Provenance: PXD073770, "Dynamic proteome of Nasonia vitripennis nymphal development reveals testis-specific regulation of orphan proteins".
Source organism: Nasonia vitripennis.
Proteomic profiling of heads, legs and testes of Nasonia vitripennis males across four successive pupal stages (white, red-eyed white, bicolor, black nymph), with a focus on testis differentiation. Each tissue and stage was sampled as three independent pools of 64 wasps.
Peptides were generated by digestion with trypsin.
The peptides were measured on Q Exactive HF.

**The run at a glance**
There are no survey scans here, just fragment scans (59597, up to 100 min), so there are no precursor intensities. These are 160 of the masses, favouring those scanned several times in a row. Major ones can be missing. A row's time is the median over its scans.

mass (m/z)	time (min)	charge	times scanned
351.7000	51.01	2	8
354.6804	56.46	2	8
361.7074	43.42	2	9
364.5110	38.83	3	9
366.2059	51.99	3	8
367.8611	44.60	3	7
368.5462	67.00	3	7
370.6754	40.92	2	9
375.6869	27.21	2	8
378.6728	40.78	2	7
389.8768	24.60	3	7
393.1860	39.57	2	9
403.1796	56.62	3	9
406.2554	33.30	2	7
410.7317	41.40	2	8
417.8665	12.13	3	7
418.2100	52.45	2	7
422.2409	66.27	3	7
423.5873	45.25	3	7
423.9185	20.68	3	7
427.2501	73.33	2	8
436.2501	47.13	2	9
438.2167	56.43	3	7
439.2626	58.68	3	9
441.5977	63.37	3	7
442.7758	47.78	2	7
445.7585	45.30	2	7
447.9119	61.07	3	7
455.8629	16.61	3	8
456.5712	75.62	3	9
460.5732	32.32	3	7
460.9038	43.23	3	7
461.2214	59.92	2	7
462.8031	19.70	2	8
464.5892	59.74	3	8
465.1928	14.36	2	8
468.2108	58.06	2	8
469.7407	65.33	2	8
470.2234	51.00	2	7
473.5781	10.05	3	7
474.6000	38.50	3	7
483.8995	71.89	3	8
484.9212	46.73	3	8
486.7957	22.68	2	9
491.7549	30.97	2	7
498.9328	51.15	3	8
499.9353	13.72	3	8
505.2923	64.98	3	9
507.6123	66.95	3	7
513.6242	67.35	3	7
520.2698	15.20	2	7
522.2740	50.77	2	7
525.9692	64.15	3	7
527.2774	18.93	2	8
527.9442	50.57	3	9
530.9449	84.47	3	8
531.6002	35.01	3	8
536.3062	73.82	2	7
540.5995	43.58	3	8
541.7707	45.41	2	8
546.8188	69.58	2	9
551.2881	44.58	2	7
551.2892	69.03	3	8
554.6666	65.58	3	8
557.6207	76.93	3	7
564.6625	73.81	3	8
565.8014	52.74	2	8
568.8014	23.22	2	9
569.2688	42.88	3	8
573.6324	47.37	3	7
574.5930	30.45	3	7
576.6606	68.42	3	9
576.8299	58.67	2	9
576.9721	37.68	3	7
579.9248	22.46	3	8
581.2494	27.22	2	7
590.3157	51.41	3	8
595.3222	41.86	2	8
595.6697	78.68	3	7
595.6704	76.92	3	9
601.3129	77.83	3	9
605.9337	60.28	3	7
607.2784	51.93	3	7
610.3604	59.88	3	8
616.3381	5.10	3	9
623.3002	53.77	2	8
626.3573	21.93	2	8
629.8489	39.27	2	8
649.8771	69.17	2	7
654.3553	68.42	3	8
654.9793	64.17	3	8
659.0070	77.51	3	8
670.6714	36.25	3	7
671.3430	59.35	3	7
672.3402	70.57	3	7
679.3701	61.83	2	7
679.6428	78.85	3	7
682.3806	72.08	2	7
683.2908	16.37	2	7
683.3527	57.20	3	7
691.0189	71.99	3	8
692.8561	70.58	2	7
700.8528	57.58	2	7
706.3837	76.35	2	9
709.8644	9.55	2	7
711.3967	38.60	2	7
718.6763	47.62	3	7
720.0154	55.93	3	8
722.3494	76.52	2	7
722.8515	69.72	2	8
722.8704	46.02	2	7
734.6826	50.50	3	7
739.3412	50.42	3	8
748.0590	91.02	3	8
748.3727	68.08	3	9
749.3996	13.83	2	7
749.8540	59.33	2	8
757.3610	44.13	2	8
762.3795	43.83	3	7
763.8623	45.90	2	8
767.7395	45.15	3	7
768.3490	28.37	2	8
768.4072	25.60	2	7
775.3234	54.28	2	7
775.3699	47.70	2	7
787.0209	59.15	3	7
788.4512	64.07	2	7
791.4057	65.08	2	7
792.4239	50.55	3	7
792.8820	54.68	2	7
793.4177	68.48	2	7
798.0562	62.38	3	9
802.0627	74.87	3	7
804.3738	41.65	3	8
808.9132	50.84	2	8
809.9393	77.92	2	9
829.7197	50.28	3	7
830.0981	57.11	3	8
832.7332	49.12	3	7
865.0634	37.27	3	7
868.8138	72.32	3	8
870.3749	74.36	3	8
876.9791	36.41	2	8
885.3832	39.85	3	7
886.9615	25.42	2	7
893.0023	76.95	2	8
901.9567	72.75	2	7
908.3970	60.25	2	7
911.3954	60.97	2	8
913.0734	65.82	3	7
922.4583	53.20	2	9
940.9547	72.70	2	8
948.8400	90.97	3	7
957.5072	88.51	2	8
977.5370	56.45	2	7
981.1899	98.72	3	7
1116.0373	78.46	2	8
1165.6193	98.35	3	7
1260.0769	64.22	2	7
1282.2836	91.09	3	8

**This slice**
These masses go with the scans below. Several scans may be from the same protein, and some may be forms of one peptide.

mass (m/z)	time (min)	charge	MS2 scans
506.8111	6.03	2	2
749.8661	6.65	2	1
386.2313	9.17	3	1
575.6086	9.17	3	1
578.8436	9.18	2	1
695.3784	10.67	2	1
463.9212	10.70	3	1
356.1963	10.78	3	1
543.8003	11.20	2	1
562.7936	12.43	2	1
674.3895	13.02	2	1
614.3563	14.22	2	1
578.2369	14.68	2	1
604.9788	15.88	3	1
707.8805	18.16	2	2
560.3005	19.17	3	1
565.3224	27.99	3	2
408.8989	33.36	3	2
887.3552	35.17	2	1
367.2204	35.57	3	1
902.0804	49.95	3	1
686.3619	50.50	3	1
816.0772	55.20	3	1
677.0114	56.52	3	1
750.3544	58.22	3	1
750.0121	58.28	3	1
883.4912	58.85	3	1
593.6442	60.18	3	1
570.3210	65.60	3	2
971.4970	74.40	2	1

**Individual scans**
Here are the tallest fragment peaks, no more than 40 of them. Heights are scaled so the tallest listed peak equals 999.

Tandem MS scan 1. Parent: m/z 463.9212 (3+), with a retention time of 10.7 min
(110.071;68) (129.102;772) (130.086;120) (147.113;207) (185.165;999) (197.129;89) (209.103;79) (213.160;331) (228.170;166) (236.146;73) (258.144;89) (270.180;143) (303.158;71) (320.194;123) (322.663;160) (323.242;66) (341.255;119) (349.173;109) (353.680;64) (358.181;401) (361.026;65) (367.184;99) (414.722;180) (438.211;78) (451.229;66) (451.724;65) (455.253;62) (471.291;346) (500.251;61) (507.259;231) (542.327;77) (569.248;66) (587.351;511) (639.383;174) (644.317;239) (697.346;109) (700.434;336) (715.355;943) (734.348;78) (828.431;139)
Marked peaks: 129.102 is y1-H2O, 471.291 is y4, 147.113 is y1, 639.383 is y6, 320.194 is y6²⁺, 130.086 is y1-NH3, 367.184 is b6-H2O²⁺, 258.144 is y2-NH3, 734.348 is b6-NH3, 542.327 is y5, 236.146 is y4²⁺, 303.158 is b5-NH3²⁺, 110.071 is imm. H, 451.229 is b8-H2O²⁺, 451.724 is b8-NH3²⁺, 500.251 is b9-NH3²⁺
Call: QIKHDEPAPVQK
Match confidence: 90%

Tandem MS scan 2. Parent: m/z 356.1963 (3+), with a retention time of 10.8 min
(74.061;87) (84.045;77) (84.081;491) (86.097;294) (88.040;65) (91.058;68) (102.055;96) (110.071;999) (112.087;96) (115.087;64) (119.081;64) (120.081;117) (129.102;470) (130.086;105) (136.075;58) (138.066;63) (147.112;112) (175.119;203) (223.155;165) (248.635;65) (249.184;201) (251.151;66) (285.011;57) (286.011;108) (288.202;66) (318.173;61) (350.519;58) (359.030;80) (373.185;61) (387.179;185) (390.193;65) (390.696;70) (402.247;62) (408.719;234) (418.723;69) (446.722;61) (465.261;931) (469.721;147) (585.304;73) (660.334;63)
Marked peaks: 110.071 is imm. H, 465.261 is y7²⁺, 86.097 is imm. L/I, 408.719 is y6²⁺, 175.119 is y1, 223.155 is a2, 102.055 is imm. E, 112.087 is imm. R-NH3, 84.045 is imm. E-H2O, 251.151 is b2, 288.202 is y2, 390.193 is b6²⁺, 660.334 is y5, 402.247 is y3, 350.519 is p-NH3³⁺
Call: HIREENLR
Match confidence: 99%

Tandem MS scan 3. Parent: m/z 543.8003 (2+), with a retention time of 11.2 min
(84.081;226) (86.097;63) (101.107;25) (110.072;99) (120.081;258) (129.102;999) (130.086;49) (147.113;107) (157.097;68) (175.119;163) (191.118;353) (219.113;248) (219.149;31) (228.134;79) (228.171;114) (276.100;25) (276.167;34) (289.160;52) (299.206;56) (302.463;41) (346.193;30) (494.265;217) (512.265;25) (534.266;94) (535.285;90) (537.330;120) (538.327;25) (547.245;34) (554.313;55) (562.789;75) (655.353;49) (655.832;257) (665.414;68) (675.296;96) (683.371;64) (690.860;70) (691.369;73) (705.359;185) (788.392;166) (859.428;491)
Marked peaks: 859.428 is y7, 84.081 is imm. K-NH3, 494.265 is y8²⁺, 788.392 is y6, 175.119 is y1, 228.171 is b2, 675.296 is y5, 535.285 is p-NH3²⁺, 86.097 is imm. L/I, 299.206 is b3, 289.160 is y2, 547.245 is y4, 101.107 is imm. K
Call: VKALQEENR
Match confidence: 99%

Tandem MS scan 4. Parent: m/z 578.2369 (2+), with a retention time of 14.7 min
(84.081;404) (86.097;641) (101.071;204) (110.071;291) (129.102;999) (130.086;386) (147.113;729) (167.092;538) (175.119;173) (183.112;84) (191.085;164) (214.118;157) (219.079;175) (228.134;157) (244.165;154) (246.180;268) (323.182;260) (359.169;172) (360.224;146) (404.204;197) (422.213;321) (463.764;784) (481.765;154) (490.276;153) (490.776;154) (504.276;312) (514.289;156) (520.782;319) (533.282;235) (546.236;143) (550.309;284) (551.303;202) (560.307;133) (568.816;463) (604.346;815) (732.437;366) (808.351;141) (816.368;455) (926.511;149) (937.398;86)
Marked peaks: 129.102 is y1-H2O, 147.113 is y1, 86.097 is imm. L/I, 84.081 is imm. K-NH3, 130.086 is y1-NH3, 219.079 is b2, 191.085 is a2, 546.236 is p-CH4SO²⁺, 808.351 is y7, 937.398 is y8
Call: M(ox)AEC(cam)GEDISK
Match confidence: 90%

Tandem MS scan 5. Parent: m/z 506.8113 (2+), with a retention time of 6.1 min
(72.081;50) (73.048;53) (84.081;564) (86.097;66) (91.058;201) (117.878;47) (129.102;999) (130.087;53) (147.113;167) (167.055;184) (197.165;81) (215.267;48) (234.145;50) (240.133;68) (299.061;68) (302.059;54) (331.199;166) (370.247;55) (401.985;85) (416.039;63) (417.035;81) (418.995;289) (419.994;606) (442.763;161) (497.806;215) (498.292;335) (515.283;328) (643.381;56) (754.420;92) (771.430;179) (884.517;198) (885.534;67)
Marked peaks: 129.102 is y1-H2O, 84.081 is imm. K-NH3, 498.292 is p-NH3²⁺, 515.283 is y5, 497.806 is p-H2O²⁺, 884.517 is y8, 771.430 is y7, 147.113 is y1, 331.199 is y3, 442.763 is y8²⁺, 754.420 is y7-NH3, 86.097 is imm. L/I, 643.381 is y6, 370.247 is b3, 130.087 is y1-NH3, 234.145 is y2
Call: KLQKPSPSK
Match confidence: 99%

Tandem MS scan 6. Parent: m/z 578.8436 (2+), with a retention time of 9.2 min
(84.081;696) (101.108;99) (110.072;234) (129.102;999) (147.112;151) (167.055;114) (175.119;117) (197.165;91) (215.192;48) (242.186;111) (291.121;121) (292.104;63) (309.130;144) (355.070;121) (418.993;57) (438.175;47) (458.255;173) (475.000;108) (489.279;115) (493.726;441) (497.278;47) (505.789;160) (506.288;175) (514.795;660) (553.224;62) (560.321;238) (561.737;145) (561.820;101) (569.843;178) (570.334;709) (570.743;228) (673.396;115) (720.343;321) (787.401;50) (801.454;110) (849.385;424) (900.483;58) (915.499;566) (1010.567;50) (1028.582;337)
Marked peaks: 129.102 is y1-H2O, 570.334 is p-NH3²⁺, 84.081 is imm. K-NH3, 514.795 is y8²⁺, 915.499 is y7, 1028.582 is y8, 560.321 is y4, 569.843 is p-H2O²⁺, 506.288 is y8-NH3²⁺, 458.255 is y7²⁺, 505.789 is b8²⁺, 147.112 is y1, 673.396 is y5, 242.186 is b2, 801.454 is y6, 101.108 is a1, 1010.567 is b8, 497.278 is b8-NH3²⁺
Call: KLNQLRQEK
Match confidence: 99%

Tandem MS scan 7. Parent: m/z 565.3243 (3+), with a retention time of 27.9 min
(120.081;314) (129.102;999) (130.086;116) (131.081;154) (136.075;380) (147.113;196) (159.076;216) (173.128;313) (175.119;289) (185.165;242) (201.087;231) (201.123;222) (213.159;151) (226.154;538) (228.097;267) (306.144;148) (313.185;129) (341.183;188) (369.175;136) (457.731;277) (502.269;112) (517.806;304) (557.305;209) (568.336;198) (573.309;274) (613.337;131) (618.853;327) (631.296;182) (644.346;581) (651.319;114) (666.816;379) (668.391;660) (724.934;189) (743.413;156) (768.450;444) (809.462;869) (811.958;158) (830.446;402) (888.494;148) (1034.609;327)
Marked peaks: 809.462 is y7, 668.391 is y12²⁺, 226.154 is PK internal, 768.450 is y14²⁺, 618.853 is y11²⁺, 1034.609 is y9, 173.128 is SI-CO internal, 517.806 is y9²⁺, 175.119 is y1, 228.097 is b3-H2O, 185.165 is IV-CO internal, 201.123 is SI internal, 159.076 is b2, 568.336 is y10²⁺, 724.934 is y13²⁺, 341.183 is b4-H2O, 811.958 is y15²⁺, 131.081 is a2, 213.159 is IV internal, 613.337 is y5
Call: ASSIVTTPKPVTTVHR
Match confidence: 99%

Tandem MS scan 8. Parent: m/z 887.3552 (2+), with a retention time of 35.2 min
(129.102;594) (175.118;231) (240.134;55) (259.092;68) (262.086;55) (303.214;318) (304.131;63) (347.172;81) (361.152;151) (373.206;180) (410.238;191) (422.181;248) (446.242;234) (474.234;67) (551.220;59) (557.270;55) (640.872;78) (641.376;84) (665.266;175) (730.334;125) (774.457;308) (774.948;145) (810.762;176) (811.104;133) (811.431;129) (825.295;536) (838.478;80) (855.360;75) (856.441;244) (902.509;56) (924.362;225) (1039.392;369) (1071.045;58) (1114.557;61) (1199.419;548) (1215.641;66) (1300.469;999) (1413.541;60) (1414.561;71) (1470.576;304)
Marked peaks: 1300.469 is y10, 129.102 is a2, 1199.419 is y9, 825.295 is y6, 1039.392 is y8, 1470.576 is y12, 422.181 is y3, 446.242 is a5, 175.118 is y1, 924.362 is y7, 410.238 is b5-CH4SO, 665.266 is y5, 361.152 is b4, 474.234 is b5, 304.131 is b3, 1413.541 is y11, 551.220 is y4, 557.270 is b6-H2O, 240.134 is b3-CH4SO, 262.086 is TC(cam) internal
Call: VGM(ox)GLTC(cam)DVC(cam)NESC(cam)R
Match confidence: 99%

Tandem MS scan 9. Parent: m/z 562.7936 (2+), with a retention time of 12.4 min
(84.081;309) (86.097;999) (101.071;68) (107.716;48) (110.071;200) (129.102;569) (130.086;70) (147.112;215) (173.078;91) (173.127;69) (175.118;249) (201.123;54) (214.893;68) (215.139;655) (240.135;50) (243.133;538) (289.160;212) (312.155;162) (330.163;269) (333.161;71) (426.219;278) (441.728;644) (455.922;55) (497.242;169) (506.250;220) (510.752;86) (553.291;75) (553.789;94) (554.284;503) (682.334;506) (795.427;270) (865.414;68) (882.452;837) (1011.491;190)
Marked peaks: 86.097 is imm. L/I, 882.452 is y7, 215.139 is a2, 441.728 is y7²⁺, 243.133 is b2, 682.334 is y5, 554.284 is y4, 426.219 is y3, 795.427 is y6, 330.163 is b3, 175.118 is y1, 506.250 is y8²⁺, 289.160 is y2, 110.071 is imm. H, 1011.491 is y8, 497.242 is y8-H2O²⁺, 312.155 is b3-H2O, 553.789 is p-H2O²⁺, 553.291 is b5-H2O, 333.161 is y5-NH3²⁺, 173.127 is SL-CO internal, 865.414 is y7-NH3, 101.071 is imm. Q, 201.123 is SL internal
Call: IESLQQHNR
Match confidence: 99%

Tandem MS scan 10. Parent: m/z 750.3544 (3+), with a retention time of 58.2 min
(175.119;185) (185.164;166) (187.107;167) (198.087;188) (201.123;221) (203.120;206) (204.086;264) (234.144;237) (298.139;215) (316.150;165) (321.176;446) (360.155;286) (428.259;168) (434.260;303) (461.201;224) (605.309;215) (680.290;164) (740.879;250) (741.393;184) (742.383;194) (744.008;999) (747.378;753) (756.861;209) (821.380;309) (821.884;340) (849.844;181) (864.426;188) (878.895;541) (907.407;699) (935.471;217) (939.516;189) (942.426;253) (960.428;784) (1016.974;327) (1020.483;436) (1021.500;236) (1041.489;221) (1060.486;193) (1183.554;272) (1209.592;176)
Marked peaks: 744.008 is p-H2O³⁺, 960.428 is y16²⁺, 878.895 is y15²⁺, 321.176 is y3, 821.884 is y14²⁺ iso1, 1016.974 is y17²⁺, 821.380 is y14²⁺, 434.260 is y4, 234.144 is y2, 201.123 is SI internal, 935.471 is y9, 298.139 is DTV-H2O internal, 756.861 is y13²⁺, 1060.486 is y18²⁺, 864.426 is y8, 198.087 is b2-H2O, 849.844 is b14-NH3²⁺, 316.150 is DTV internal
Call: QSIYDEEREYADDTVISSK picked at isotope +1
Match confidence: 90%

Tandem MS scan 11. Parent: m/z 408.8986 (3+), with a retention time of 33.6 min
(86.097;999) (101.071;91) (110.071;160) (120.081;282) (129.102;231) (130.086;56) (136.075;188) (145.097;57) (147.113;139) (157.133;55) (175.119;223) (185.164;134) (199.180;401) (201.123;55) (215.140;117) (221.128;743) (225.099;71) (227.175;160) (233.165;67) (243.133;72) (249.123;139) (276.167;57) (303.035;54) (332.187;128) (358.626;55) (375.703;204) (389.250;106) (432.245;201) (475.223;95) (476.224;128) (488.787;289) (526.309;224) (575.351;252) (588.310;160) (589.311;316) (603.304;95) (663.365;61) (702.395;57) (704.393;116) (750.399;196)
Marked peaks: 86.097 is imm. L/I, 221.128 is a2, 199.180 is LL-CO internal, 488.787 is y8²⁺, 120.081 is imm. F, 526.309 is y4, 175.119 is y1, 375.703 is y6²⁺, 432.245 is y7²⁺, 750.399 is y6, 227.175 is LL internal, 110.071 is imm. H, 249.123 is b2, 332.187 is y5²⁺, 215.140 is LT internal, 389.250 is y3, 225.099 is SH internal, 663.365 is y5, 276.167 is y2, 201.123 is LS internal
Call: TFLLSHHLTR
Match confidence: 99%

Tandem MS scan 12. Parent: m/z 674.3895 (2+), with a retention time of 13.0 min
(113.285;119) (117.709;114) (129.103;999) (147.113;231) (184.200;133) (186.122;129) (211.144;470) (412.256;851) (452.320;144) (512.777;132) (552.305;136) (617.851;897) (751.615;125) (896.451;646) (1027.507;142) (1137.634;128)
Marked peaks: 129.103 is y1-H2O, 617.851 is y11²⁺, 896.451 is y8, 211.144 is b2, 147.113 is y1, 452.320 is b4, 512.777 is y9²⁺, 1137.634 is y10
Call: IPLKHQAGEQVK
Match confidence: 90%

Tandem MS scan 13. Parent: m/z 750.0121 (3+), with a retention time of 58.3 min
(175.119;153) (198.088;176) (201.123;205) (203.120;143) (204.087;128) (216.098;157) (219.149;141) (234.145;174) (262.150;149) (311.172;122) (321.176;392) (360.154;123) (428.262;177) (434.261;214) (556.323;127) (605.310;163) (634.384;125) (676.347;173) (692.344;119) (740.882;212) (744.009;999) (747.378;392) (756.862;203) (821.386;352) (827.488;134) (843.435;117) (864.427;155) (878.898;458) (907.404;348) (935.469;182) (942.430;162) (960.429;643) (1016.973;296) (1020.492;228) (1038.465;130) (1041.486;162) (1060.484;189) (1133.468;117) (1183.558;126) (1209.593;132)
Marked peaks: 744.009 is p-H2O³⁺, 960.429 is y16²⁺, 878.898 is y15²⁺, 321.176 is y3, 821.386 is y14²⁺, 1016.973 is y17²⁺, 434.261 is y4, 201.123 is SI internal, 756.862 is y13²⁺, 1060.484 is y18²⁺, 935.469 is y9, 198.088 is b2-H2O, 234.145 is y2, 216.098 is b2, 864.427 is y8, 634.384 is y6, 311.172 is b3-H2O, 692.344 is y12²⁺, 1133.468 is b9-NH3
Call: QSIYDEEREYADDTVISSK
Match confidence: 99%

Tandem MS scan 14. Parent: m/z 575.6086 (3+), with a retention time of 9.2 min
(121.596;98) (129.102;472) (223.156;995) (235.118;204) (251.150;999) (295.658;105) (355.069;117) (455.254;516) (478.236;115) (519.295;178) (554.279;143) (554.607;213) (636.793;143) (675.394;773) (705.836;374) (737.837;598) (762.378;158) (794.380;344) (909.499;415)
Marked peaks: 251.150 is b2, 223.156 is a2, 737.837 is y12²⁺, 129.102 is y1-H2O, 705.836 is y12-CH4SO²⁺, 794.380 is y13²⁺, 762.378 is y13-CH4SO²⁺, 636.793 is y10²⁺, 554.279 is p-CH4SO³⁺, 295.658 is b5²⁺
Call: HLTTHAGHRPYM(ox)C(cam)K
Match confidence: 90%

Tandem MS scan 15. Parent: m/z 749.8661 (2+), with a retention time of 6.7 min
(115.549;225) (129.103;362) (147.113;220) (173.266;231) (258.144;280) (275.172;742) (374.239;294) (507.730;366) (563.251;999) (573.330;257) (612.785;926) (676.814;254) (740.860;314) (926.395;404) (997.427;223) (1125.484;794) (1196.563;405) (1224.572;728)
Marked peaks: 563.251 is b10²⁺, 612.785 is b11²⁺, 1125.484 is b10, 275.172 is y2, 1224.572 is b11, 1196.563 is a11, 926.395 is b8, 129.103 is y1-H2O, 740.860 is p-H2O²⁺, 374.239 is y3, 258.144 is y2-NH3, 573.330 is y5, 676.814 is b12²⁺, 997.427 is b9, 147.113 is y1
Call: TGRHDETEAQVQK
Match confidence: 90%

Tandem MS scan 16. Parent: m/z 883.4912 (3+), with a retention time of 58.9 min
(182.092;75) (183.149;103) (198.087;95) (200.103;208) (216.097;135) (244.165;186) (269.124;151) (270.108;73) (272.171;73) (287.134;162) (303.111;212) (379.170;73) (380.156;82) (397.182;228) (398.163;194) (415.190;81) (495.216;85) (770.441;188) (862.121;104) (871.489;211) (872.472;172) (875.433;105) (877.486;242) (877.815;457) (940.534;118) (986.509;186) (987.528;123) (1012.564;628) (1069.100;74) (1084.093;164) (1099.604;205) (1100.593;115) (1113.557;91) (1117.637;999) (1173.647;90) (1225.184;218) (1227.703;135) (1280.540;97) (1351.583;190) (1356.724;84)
Marked peaks: 1117.637 is y21²⁺, 1012.564 is y19²⁺, 877.815 is p-NH3³⁺, 877.486 is p-H2O³⁺, 397.182 is b4-H2O, 1225.184 is y23²⁺, 871.489 is y9, 200.103 is b2, 1099.604 is y11, 398.163 is b4-NH3, 770.441 is y8, 986.509 is y10, 244.165 is y2, 287.134 is b3, 269.124 is b3-H2O, 216.097 is SQ internal, 1227.703 is y12, 198.087 is SQ-H2O internal, 495.216 is b5-NH3, 1356.724 is y13, 415.190 is b4, 182.092 is b2-H2O, 1069.100 is y20²⁺, 270.108 is b3-NH3
Call: QASQPLPSIIKEEKLDTPIASASPK
Match confidence: 99%

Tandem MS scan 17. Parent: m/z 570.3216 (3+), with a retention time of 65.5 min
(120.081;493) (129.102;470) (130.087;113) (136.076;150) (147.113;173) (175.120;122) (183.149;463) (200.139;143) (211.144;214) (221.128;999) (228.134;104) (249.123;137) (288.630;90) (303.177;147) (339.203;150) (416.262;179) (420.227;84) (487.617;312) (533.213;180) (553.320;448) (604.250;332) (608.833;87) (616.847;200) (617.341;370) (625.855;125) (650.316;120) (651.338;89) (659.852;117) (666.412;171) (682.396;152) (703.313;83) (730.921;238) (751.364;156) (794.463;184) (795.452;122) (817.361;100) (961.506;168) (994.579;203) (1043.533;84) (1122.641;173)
Marked peaks: 221.128 is a2, 120.081 is imm. F, 183.149 is PL-CO internal, 553.320 is y4, 617.341 is y10-NH3²⁺, 487.617 is y12³⁺, 730.921 is y12²⁺, 211.144 is PL internal, 994.579 is y8, 616.847 is y10-H2O²⁺, 794.463 is y6, 416.262 is y3, 1122.641 is y9, 666.412 is y5, 682.396 is y11²⁺, 339.203 is PLQ internal, 303.177 is y2, 249.123 is b2, 625.855 is y10²⁺, 175.120 is y1, 795.452 is y13-H2O²⁺
Call: TFPLQQSLQIHIQR
Match confidence: 99%

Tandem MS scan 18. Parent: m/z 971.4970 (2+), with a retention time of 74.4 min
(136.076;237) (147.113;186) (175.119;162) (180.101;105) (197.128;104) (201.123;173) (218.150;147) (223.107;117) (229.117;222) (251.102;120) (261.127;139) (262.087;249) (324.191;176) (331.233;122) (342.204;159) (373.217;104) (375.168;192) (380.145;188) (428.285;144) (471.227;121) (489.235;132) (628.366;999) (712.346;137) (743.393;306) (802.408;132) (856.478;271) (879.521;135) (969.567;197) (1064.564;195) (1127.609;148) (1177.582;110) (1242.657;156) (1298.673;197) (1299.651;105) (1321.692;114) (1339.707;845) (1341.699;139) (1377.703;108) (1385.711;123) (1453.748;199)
Marked peaks: 628.366 is y6, 1339.707 is y13, 743.393 is y7, 856.478 is y8, 262.087 is M(ox)N internal, 229.117 is b2, 1453.748 is y14, 969.567 is y9, 375.168 is IM(ox)N internal, 147.113 is y1, 324.191 is b3-H2O, 201.123 is a2, 342.204 is b3, 1242.657 is y12, 218.150 is y2, 261.127 is IM(ox) internal, 489.235 is b4, 331.233 is y3, 471.227 is b4-H2O, 1321.692 is y13-H2O
Call: EVIM(ox)NPDGTIIDPAELAK
Match confidence: 99%

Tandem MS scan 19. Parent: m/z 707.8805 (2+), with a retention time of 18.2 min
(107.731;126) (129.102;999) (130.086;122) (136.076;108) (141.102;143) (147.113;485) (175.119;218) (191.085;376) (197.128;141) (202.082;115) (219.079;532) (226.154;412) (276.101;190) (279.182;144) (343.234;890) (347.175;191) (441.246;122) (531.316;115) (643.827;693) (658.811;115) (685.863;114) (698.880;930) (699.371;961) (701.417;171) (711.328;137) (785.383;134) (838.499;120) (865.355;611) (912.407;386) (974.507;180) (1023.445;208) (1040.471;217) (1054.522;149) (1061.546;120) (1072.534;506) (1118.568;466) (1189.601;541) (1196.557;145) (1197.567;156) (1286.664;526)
Marked peaks: 129.102 is y1-H2O, 699.371 is p-NH3²⁺, 698.880 is p-H2O²⁺, 343.234 is y3, 643.827 is y14²⁺, 1189.601 is y13, 1286.664 is y14, 1072.534 is b12, 147.113 is y1, 1118.568 is y12, 226.154 is b2, 974.507 is y10, 701.417 is y7, 1054.522 is b12-H2O, 279.182 is b3-H2O, 197.128 is PV internal, 785.383 is b9, 441.246 is b5, 130.086 is y1-NH3, 1061.546 is y11, 531.316 is y5
Call: KPAGSASDAVSTPVK
Match confidence: 99%

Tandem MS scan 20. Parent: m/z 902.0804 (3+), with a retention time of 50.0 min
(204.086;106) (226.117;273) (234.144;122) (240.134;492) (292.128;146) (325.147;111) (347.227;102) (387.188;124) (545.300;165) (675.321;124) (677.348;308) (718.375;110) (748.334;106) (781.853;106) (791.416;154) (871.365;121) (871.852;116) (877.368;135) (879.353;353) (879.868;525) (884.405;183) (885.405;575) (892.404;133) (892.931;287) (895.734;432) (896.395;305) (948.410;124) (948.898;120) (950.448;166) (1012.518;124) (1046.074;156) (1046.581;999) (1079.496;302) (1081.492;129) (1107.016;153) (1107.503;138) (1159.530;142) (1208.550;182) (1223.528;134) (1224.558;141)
Marked peaks: 240.134 is b2-H2O, 895.734 is p-H2O³⁺, 677.348 is y6, 1079.496 is y9, 1208.550 is y10, 950.448 is y8, 791.416 is b7-H2O, 877.368 is b14²⁺, 1223.528 is y20²⁺, 948.410 is b15-H2O²⁺, 387.188 is b3, 675.321 is b11-NH3²⁺, 234.144 is y2, 948.898 is b15-NH3²⁺, 748.334 is b12²⁺, 347.227 is y3
Call: EKETLAHHYEQEEEC(cam)LTNDLSK picked at isotope +1
Match confidence: 90%

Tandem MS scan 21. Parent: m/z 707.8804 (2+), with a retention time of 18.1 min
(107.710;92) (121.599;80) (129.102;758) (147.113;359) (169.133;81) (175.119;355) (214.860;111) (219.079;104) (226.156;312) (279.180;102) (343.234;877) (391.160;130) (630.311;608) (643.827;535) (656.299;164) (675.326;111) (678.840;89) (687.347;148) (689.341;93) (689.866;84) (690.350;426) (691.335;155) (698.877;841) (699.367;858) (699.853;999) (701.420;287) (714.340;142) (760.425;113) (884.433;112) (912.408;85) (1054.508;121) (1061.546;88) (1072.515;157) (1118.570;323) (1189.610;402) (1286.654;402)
The same precursor as scan 19 and at about the same time. The peaks in common include that scan's y1, y3, y7, y11, y12, y13, y14 and y14²⁺.
Marked peaks: 343.234 is y3, 699.367 is p-NH3²⁺, 698.877 is p-H2O²⁺, 129.102 is y1-H2O, 643.827 is y14²⁺, 1189.610 is y13, 1286.654 is y14, 147.113 is y1, 1118.570 is y12, 226.156 is b2, 701.420 is y7, 1072.515 is b12, 714.340 is b8, 1054.508 is b12-H2O, 884.433 is b10, 279.180 is b3-H2O, 1061.546 is y11
Call: KPAGSASDAVSTPVK
Match confidence: 99%

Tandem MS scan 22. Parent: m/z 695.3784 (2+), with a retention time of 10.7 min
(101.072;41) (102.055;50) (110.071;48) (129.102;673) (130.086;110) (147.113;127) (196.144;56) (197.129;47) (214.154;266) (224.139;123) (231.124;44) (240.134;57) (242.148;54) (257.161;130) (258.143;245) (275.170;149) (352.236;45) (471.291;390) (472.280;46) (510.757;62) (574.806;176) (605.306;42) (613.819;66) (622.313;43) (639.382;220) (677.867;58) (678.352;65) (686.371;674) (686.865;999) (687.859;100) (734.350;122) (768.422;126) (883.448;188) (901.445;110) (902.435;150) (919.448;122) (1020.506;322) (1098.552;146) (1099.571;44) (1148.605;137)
Same neutral mass as scan 1, at another charge and at about the same time. The peaks in common include scan 1's y1, y4 and y6.
Marked peaks: 686.865 is p-NH3²⁺, 686.371 is p-H2O²⁺, 129.102 is y1-H2O, 471.291 is y4, 1020.506 is y9, 214.154 is a2, 258.143 is y2-NH3, 639.382 is y6, 883.448 is y8, 574.806 is y10²⁺, 902.435 is b8-NH3, 275.170 is y2, 1098.552 is b10-NH3, 1148.605 is y10, 257.161 is y2-H2O, 147.113 is y1, 768.422 is y7, 224.139 is b2-H2O, 734.350 is b6-NH3, 919.448 is b8, 130.086 is y1-NH3, 901.445 is b8-H2O, 613.819 is b11-NH3²⁺, 510.757 is y9²⁺, 242.148 is b2, 102.055 is imm. E, 110.071 is imm. H, 197.129 is PV internal, 352.236 is b3-H2O, 622.313 is b11²⁺, 605.306 is b5-NH3, 101.072 is a1
Call: QIKHDEPAPVQK
Match confidence: 99%

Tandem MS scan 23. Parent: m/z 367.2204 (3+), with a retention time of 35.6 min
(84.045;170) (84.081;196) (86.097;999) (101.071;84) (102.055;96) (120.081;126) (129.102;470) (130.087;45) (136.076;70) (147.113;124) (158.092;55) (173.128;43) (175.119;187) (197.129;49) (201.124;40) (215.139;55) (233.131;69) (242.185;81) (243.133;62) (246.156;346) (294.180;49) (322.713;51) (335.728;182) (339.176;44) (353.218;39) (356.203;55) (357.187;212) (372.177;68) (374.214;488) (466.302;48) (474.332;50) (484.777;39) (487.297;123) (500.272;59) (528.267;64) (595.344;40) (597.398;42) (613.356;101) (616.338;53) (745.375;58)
Marked peaks: 86.097 is imm. L/I, 374.214 is y3, 246.156 is y2, 357.187 is y3-NH3, 84.081 is imm. K-NH3, 175.119 is y1, 84.045 is imm. E-H2O, 487.297 is y4, 613.356 is b5, 102.055 is imm. E, 101.071 is imm. Q, 242.185 is b2, 372.177 is IEE internal, 243.133 is IE internal, 500.272 is KIEE internal, 745.375 is y6, 356.203 is y3-H2O, 158.092 is y1-NH3, 215.139 is IE-CO internal, 616.338 is y5, 466.302 is b4-H2O, 595.344 is b5-H2O, 484.777 is y8-H2O²⁺
Call: LKIEELQAR
Match confidence: 98%

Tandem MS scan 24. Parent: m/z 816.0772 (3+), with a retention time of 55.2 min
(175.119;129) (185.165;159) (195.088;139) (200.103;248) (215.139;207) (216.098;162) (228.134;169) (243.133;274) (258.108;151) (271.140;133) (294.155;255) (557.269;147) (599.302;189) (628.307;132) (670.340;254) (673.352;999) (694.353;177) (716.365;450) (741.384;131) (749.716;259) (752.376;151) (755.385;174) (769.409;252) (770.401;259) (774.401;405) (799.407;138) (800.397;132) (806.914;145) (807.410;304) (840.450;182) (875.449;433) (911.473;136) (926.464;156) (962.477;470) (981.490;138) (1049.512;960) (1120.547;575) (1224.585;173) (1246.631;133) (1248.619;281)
Marked peaks: 673.352 is y7, 1049.512 is y11, 1120.547 is y12, 962.477 is y10, 875.449 is y9, 774.401 is y8, 1248.619 is y13, 243.133 is b2, 670.340 is b6, 769.409 is b7, 200.103 is QA internal, 215.139 is a2, 599.302 is b5, 840.450 is b8, 228.134 is VQ internal, 216.098 is SQ internal, 258.108 is QE internal, 752.376 is b7-NH3, 981.490 is b10-NH3, 911.473 is b9, 271.140 is AQA internal
Call: ELVQEAVAASQAQASSTTPSTSGPK picked at isotope +1
Match confidence: 98%

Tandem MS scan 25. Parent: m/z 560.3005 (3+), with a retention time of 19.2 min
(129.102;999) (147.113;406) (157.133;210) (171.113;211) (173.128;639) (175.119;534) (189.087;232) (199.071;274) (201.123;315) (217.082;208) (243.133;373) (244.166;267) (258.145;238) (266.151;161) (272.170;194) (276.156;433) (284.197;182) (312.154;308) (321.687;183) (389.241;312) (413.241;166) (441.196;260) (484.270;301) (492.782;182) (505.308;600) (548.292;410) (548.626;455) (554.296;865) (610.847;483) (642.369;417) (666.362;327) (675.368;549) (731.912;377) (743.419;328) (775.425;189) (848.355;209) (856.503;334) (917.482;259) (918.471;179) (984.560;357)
Marked peaks: 554.296 is p-H2O³⁺, 173.128 is SL-CO internal, 505.308 is y4, 675.368 is y11²⁺, 175.119 is y1, 610.847 is y10²⁺, 642.369 is y5, 731.912 is y12²⁺, 243.133 is LE internal, 984.560 is y8, 856.503 is y7, 743.419 is y6, 666.362 is y11-H2O²⁺, 201.123 is SL internal, 312.154 is b3-H2O, 484.270 is y8-NH3²⁺, 199.071 is b2-H2O, 441.196 is b4-H2O, 189.087 is a2, 217.082 is b2, 775.425 is y13²⁺, 321.687 is y5²⁺, 492.782 is y8²⁺, 918.471 is b8-H2O
Call: ESLEVHQLTHTTKR
Match confidence: 99%

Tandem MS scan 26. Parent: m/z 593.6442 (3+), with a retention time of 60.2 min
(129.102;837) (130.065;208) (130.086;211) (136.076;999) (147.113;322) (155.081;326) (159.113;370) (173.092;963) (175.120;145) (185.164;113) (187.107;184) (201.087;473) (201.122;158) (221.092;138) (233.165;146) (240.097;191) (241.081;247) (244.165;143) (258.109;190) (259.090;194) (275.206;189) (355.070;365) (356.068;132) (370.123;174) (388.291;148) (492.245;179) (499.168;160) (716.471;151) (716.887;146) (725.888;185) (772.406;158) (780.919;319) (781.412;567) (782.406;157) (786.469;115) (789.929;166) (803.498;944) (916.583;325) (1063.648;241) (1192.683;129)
Marked peaks: 173.092 is a2, 803.498 is y7, 129.102 is y1-H2O, 781.412 is y13-NH3²⁺, 201.087 is b2, 916.583 is y8, 147.113 is y1, 780.919 is y13-H2O²⁺, 241.081 is EE-H2O internal, 1063.648 is y9, 130.086 is y1-NH3, 259.090 is EE internal, 240.097 is EQ-H2O internal, 258.109 is EQ internal, 275.206 is y2, 725.888 is y12²⁺, 789.929 is y13²⁺, 201.122 is IS internal, 716.471 is y6, 388.291 is y3, 716.887 is y12-H2O²⁺, 1192.683 is y10, 786.469 is y7-NH3
Call: AEQEEEFISNTLLKK
Match confidence: 99%

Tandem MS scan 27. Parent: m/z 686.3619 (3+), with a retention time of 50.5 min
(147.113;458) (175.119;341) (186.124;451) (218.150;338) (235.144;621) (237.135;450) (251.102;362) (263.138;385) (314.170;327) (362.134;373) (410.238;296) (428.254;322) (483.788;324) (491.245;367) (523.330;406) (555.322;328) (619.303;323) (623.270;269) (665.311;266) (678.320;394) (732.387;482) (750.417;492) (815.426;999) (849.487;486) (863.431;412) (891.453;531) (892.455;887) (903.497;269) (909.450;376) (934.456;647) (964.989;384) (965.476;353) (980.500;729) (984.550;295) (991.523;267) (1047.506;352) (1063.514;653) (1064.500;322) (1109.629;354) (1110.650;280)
Marked peaks: 1063.514 is y10, 934.456 is y9, 750.417 is b7-NH3, 732.387 is y7, 147.113 is y1, 863.431 is y8, 964.989 is y18²⁺, 491.245 is y5, 218.150 is y2, 314.170 is IEA internal, 619.303 is y6
Call: KPLDKGQNIEAMLQSADAK
Match confidence: 99%

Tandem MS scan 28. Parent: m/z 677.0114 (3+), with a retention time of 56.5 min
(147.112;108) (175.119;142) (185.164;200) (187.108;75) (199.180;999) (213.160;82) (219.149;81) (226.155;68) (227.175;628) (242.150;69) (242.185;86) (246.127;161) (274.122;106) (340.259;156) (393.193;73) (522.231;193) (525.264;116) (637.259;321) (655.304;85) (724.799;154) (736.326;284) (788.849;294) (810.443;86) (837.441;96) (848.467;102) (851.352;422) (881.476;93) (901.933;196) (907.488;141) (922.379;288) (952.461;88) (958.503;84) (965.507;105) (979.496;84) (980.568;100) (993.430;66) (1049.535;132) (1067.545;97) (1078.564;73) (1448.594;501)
Marked peaks: 199.180 is a2, 227.175 is b2, 1448.594 is y13, 851.352 is y7, 637.259 is y5, 788.849 is y14²⁺, 736.326 is y6, 901.933 is y16²⁺, 522.231 is y4, 340.259 is b3, 724.799 is y13²⁺, 175.119 is y1, 242.185 is IK internal, 393.193 is y3, 226.155 is KP internal, 993.430 is y9
Call: IIIIKPEDNAADVDEMSR
Match confidence: 99%

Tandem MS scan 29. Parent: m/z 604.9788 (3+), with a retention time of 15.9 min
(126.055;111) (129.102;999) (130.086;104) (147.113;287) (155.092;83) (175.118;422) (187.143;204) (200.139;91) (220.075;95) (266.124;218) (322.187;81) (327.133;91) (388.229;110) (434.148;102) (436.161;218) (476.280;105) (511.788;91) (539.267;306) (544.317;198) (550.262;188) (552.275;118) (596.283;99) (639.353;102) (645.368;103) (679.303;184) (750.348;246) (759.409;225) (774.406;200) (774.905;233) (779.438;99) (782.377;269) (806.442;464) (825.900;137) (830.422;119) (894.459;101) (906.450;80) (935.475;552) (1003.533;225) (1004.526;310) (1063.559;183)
Marked peaks: 935.475 is y8, 806.442 is y7, 175.118 is y1, 750.348 is b7, 774.905 is y14²⁺ iso1, 266.124 is b2, 774.406 is y14²⁺, 1063.559 is y9, 476.280 is y4, 596.283 is b11-H2O²⁺
Call: HQAGEQVKETTQTVTR
Match confidence: 90%

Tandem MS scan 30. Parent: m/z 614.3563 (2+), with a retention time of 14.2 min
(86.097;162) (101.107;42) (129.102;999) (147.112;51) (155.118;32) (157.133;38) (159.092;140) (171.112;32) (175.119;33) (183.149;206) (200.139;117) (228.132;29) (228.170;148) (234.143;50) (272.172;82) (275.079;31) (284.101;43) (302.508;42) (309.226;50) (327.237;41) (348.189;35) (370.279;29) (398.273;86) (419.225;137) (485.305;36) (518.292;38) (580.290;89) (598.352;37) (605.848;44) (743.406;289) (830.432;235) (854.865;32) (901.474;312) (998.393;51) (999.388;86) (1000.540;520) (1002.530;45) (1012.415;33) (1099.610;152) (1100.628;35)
Marked peaks: 129.102 is y1-H2O, 1000.540 is y10, 901.474 is y9, 743.406 is y7, 830.432 is y8, 1099.610 is y11, 228.170 is b2, 419.225 is y4, 200.139 is QV-CO internal, 398.273 is b4, 147.112 is y1, 234.143 is y2, 309.226 is b3-H2O, 605.848 is p-NH3²⁺, 101.107 is a1, 327.237 is b3, 518.292 is y5, 485.305 is b5, 348.189 is y3, 171.112 is VA internal, 370.279 is a4, 228.132 is QV internal
Call: KVVASPQVANSK
Match confidence: 99%

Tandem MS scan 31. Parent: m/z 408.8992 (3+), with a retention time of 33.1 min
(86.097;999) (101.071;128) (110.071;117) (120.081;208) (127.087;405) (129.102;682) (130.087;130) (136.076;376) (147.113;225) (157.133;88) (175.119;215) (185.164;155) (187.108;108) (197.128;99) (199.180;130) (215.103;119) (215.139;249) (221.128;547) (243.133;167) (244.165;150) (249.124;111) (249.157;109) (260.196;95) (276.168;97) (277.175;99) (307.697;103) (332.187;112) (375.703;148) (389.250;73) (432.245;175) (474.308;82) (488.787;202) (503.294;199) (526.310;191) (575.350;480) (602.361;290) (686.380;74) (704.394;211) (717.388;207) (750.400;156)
Same precursor as scan 11 and at about the same time. Shared peaks include scan 11's y2, y3, y4, y5²⁺, y6, y6²⁺, y7²⁺ and y8²⁺.
Marked peaks: 86.097 is imm. L/I, 221.128 is a2, 175.119 is y1, 120.081 is imm. F, 488.787 is y8²⁺, 526.310 is y4, 432.245 is y7²⁺, 750.400 is y6, 375.703 is y6²⁺, 110.071 is imm. H, 332.187 is y5²⁺, 249.124 is b2, 276.168 is y2, 389.250 is y3
Call: TFLLSHHLTR
Match confidence: 99%

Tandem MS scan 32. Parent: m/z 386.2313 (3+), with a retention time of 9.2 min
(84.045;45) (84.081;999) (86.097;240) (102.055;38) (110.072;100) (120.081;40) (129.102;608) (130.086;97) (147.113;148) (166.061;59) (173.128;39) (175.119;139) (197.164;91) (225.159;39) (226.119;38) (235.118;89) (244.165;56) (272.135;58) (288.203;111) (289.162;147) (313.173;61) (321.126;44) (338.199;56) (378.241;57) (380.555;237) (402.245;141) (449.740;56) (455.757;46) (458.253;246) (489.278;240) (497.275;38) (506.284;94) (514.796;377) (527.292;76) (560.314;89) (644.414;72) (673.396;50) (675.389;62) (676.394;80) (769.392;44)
Same neutral mass as scan 6, in a different charge state and at about the same time. Recurring here: that scan's y1, y4, y5, y7²⁺ and y8²⁺.
Marked peaks: 84.081 is imm. K-NH3, 129.102 is y1-H2O, 514.796 is y8²⁺, 458.253 is y7²⁺, 86.097 is imm. L/I, 380.555 is p-NH3³⁺, 147.113 is y1, 130.086 is y1-NH3, 506.284 is y8-NH3²⁺, 560.314 is y4, 527.292 is LRQE internal, 449.740 is y7-NH3²⁺, 673.396 is y5, 84.045 is imm. E-H2O, 225.159 is b2-NH3, 102.055 is imm. E, 497.275 is b8-NH3²⁺
Call: KLNQLRQEK
Match confidence: 99%

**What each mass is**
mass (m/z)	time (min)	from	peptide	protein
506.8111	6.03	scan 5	KLQKPSPSK	Uncharacterized protein (A0A7M7QHZ9)
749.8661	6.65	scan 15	TGRHDETEAQVQK	Uncharacterized protein (A0A7M7QHZ9)
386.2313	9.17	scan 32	KLNQLRQEK	Coiled-coil domain-containing protein 6 (A0A7M7Q5J5)
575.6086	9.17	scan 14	HLTTHAGHRPYM(ox)C(cam)K	Uncharacterized protein (A0A7M7QHZ9)
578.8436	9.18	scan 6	KLNQLRQEK	Coiled-coil domain-containing protein 6 (A0A7M7Q5J5)
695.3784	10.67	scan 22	QIKHDEPAPVQK	Uncharacterized protein (A0A7M7QHZ9)
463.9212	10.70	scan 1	QIKHDEPAPVQK	Uncharacterized protein (A0A7M7QHZ9)
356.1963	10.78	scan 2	HIREENLR	Coiled-coil domain-containing protein 6 (A0A7M7Q5J5)
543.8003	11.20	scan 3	VKALQEENR	Coiled-coil domain-containing protein 6 (A0A7M7Q5J5)
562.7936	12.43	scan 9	IESLQQHNR	Coiled-coil domain-containing protein 6 (A0A7M7Q5J5)
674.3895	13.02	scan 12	IPLKHQAGEQVK	Uncharacterized protein (A0A7M7QHZ9)
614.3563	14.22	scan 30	KVVASPQVANSK	Uncharacterized protein (A0A7M7QHZ9)
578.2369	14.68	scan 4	M(ox)AEC(cam)GEDISK	Uncharacterized protein (A0A7M7QHZ9)
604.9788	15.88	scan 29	HQAGEQVKETTQTVTR	Uncharacterized protein (A0A7M7QHZ9)
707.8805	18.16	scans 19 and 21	KPAGSASDAVSTPVK	Uncharacterized protein (A0A7M7QHZ9)
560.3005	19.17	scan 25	ESLEVHQLTHTTKR	Uncharacterized protein (A0A7M7QHZ9)
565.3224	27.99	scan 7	ASSIVTTPKPVTTVHR	Uncharacterized protein (A0A7M7QHZ9)
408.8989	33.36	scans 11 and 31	TFLLSHHLTR	Uncharacterized protein (A0A7M7QHZ9)
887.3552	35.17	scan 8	VGM(ox)GLTC(cam)DVC(cam)NESC(cam)R	Uncharacterized protein (A0A7M7QHZ9)
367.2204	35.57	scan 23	LKIEELQAR	Uncharacterized protein (A0A7M7QHZ9)
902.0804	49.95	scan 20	EKETLAHHYEQEEEC(cam)LTNDLSK picked at isotope +1	Coiled-coil domain-containing protein 6 (A0A7M7Q5J5)
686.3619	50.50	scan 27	KPLDKGQNIEAMLQSADAK	Uncharacterized protein (A0A7M7QHZ9)
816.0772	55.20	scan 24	ELVQEAVAASQAQASSTTPSTSGPK picked at isotope +1	Uncharacterized protein (A0A7M7QHZ9)
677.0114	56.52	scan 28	IIIIKPEDNAADVDEMSR	Uncharacterized protein (A0A7M7QHZ9)
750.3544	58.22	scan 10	QSIYDEEREYADDTVISSK picked at isotope +1	Uncharacterized protein (A0A7M7QHZ9)
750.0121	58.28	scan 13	QSIYDEEREYADDTVISSK	Uncharacterized protein (A0A7M7QHZ9)
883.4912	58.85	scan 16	QASQPLPSIIKEEKLDTPIASASPK	Uncharacterized protein (A0A7M7QHZ9)
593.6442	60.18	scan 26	AEQEEEFISNTLLKK	Coiled-coil domain-containing protein 6 (A0A7M7Q5J5)
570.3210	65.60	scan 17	TFPLQQSLQIHIQR	Uncharacterized protein (A0A7M7QHZ9)
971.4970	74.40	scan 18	EVIM(ox)NPDGTIIDPAELAK	Uncharacterized protein (A0A7M7QHZ9)

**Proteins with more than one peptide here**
- Scans 1, 4, 5, 7, 8, 10, 11, 12, 13, 14, 15, 16, 17, 18, 19, 21, 22, 23, 24, 25, 27, 28, 29, 30 and 31: 21 peptides of Uncharacterized protein (A0A7M7QHZ9). These scans cover residues 206-219, 357-370, 375-384, 408-436, 503-511, 564-600, 611-655, 670-709, 728-745, 759-777, 782-807, 841-849, 884-902 and 955-972 of its 1181 residues.
- Scans 2, 3, 6, 9, 20, 26 and 32: 6 peptides of Coiled-coil domain-containing protein 6 (A0A7M7Q5J5). These scans cover residues 36-44, 57-65, 78-92, 99-129 and 268-275 of its 424 residues.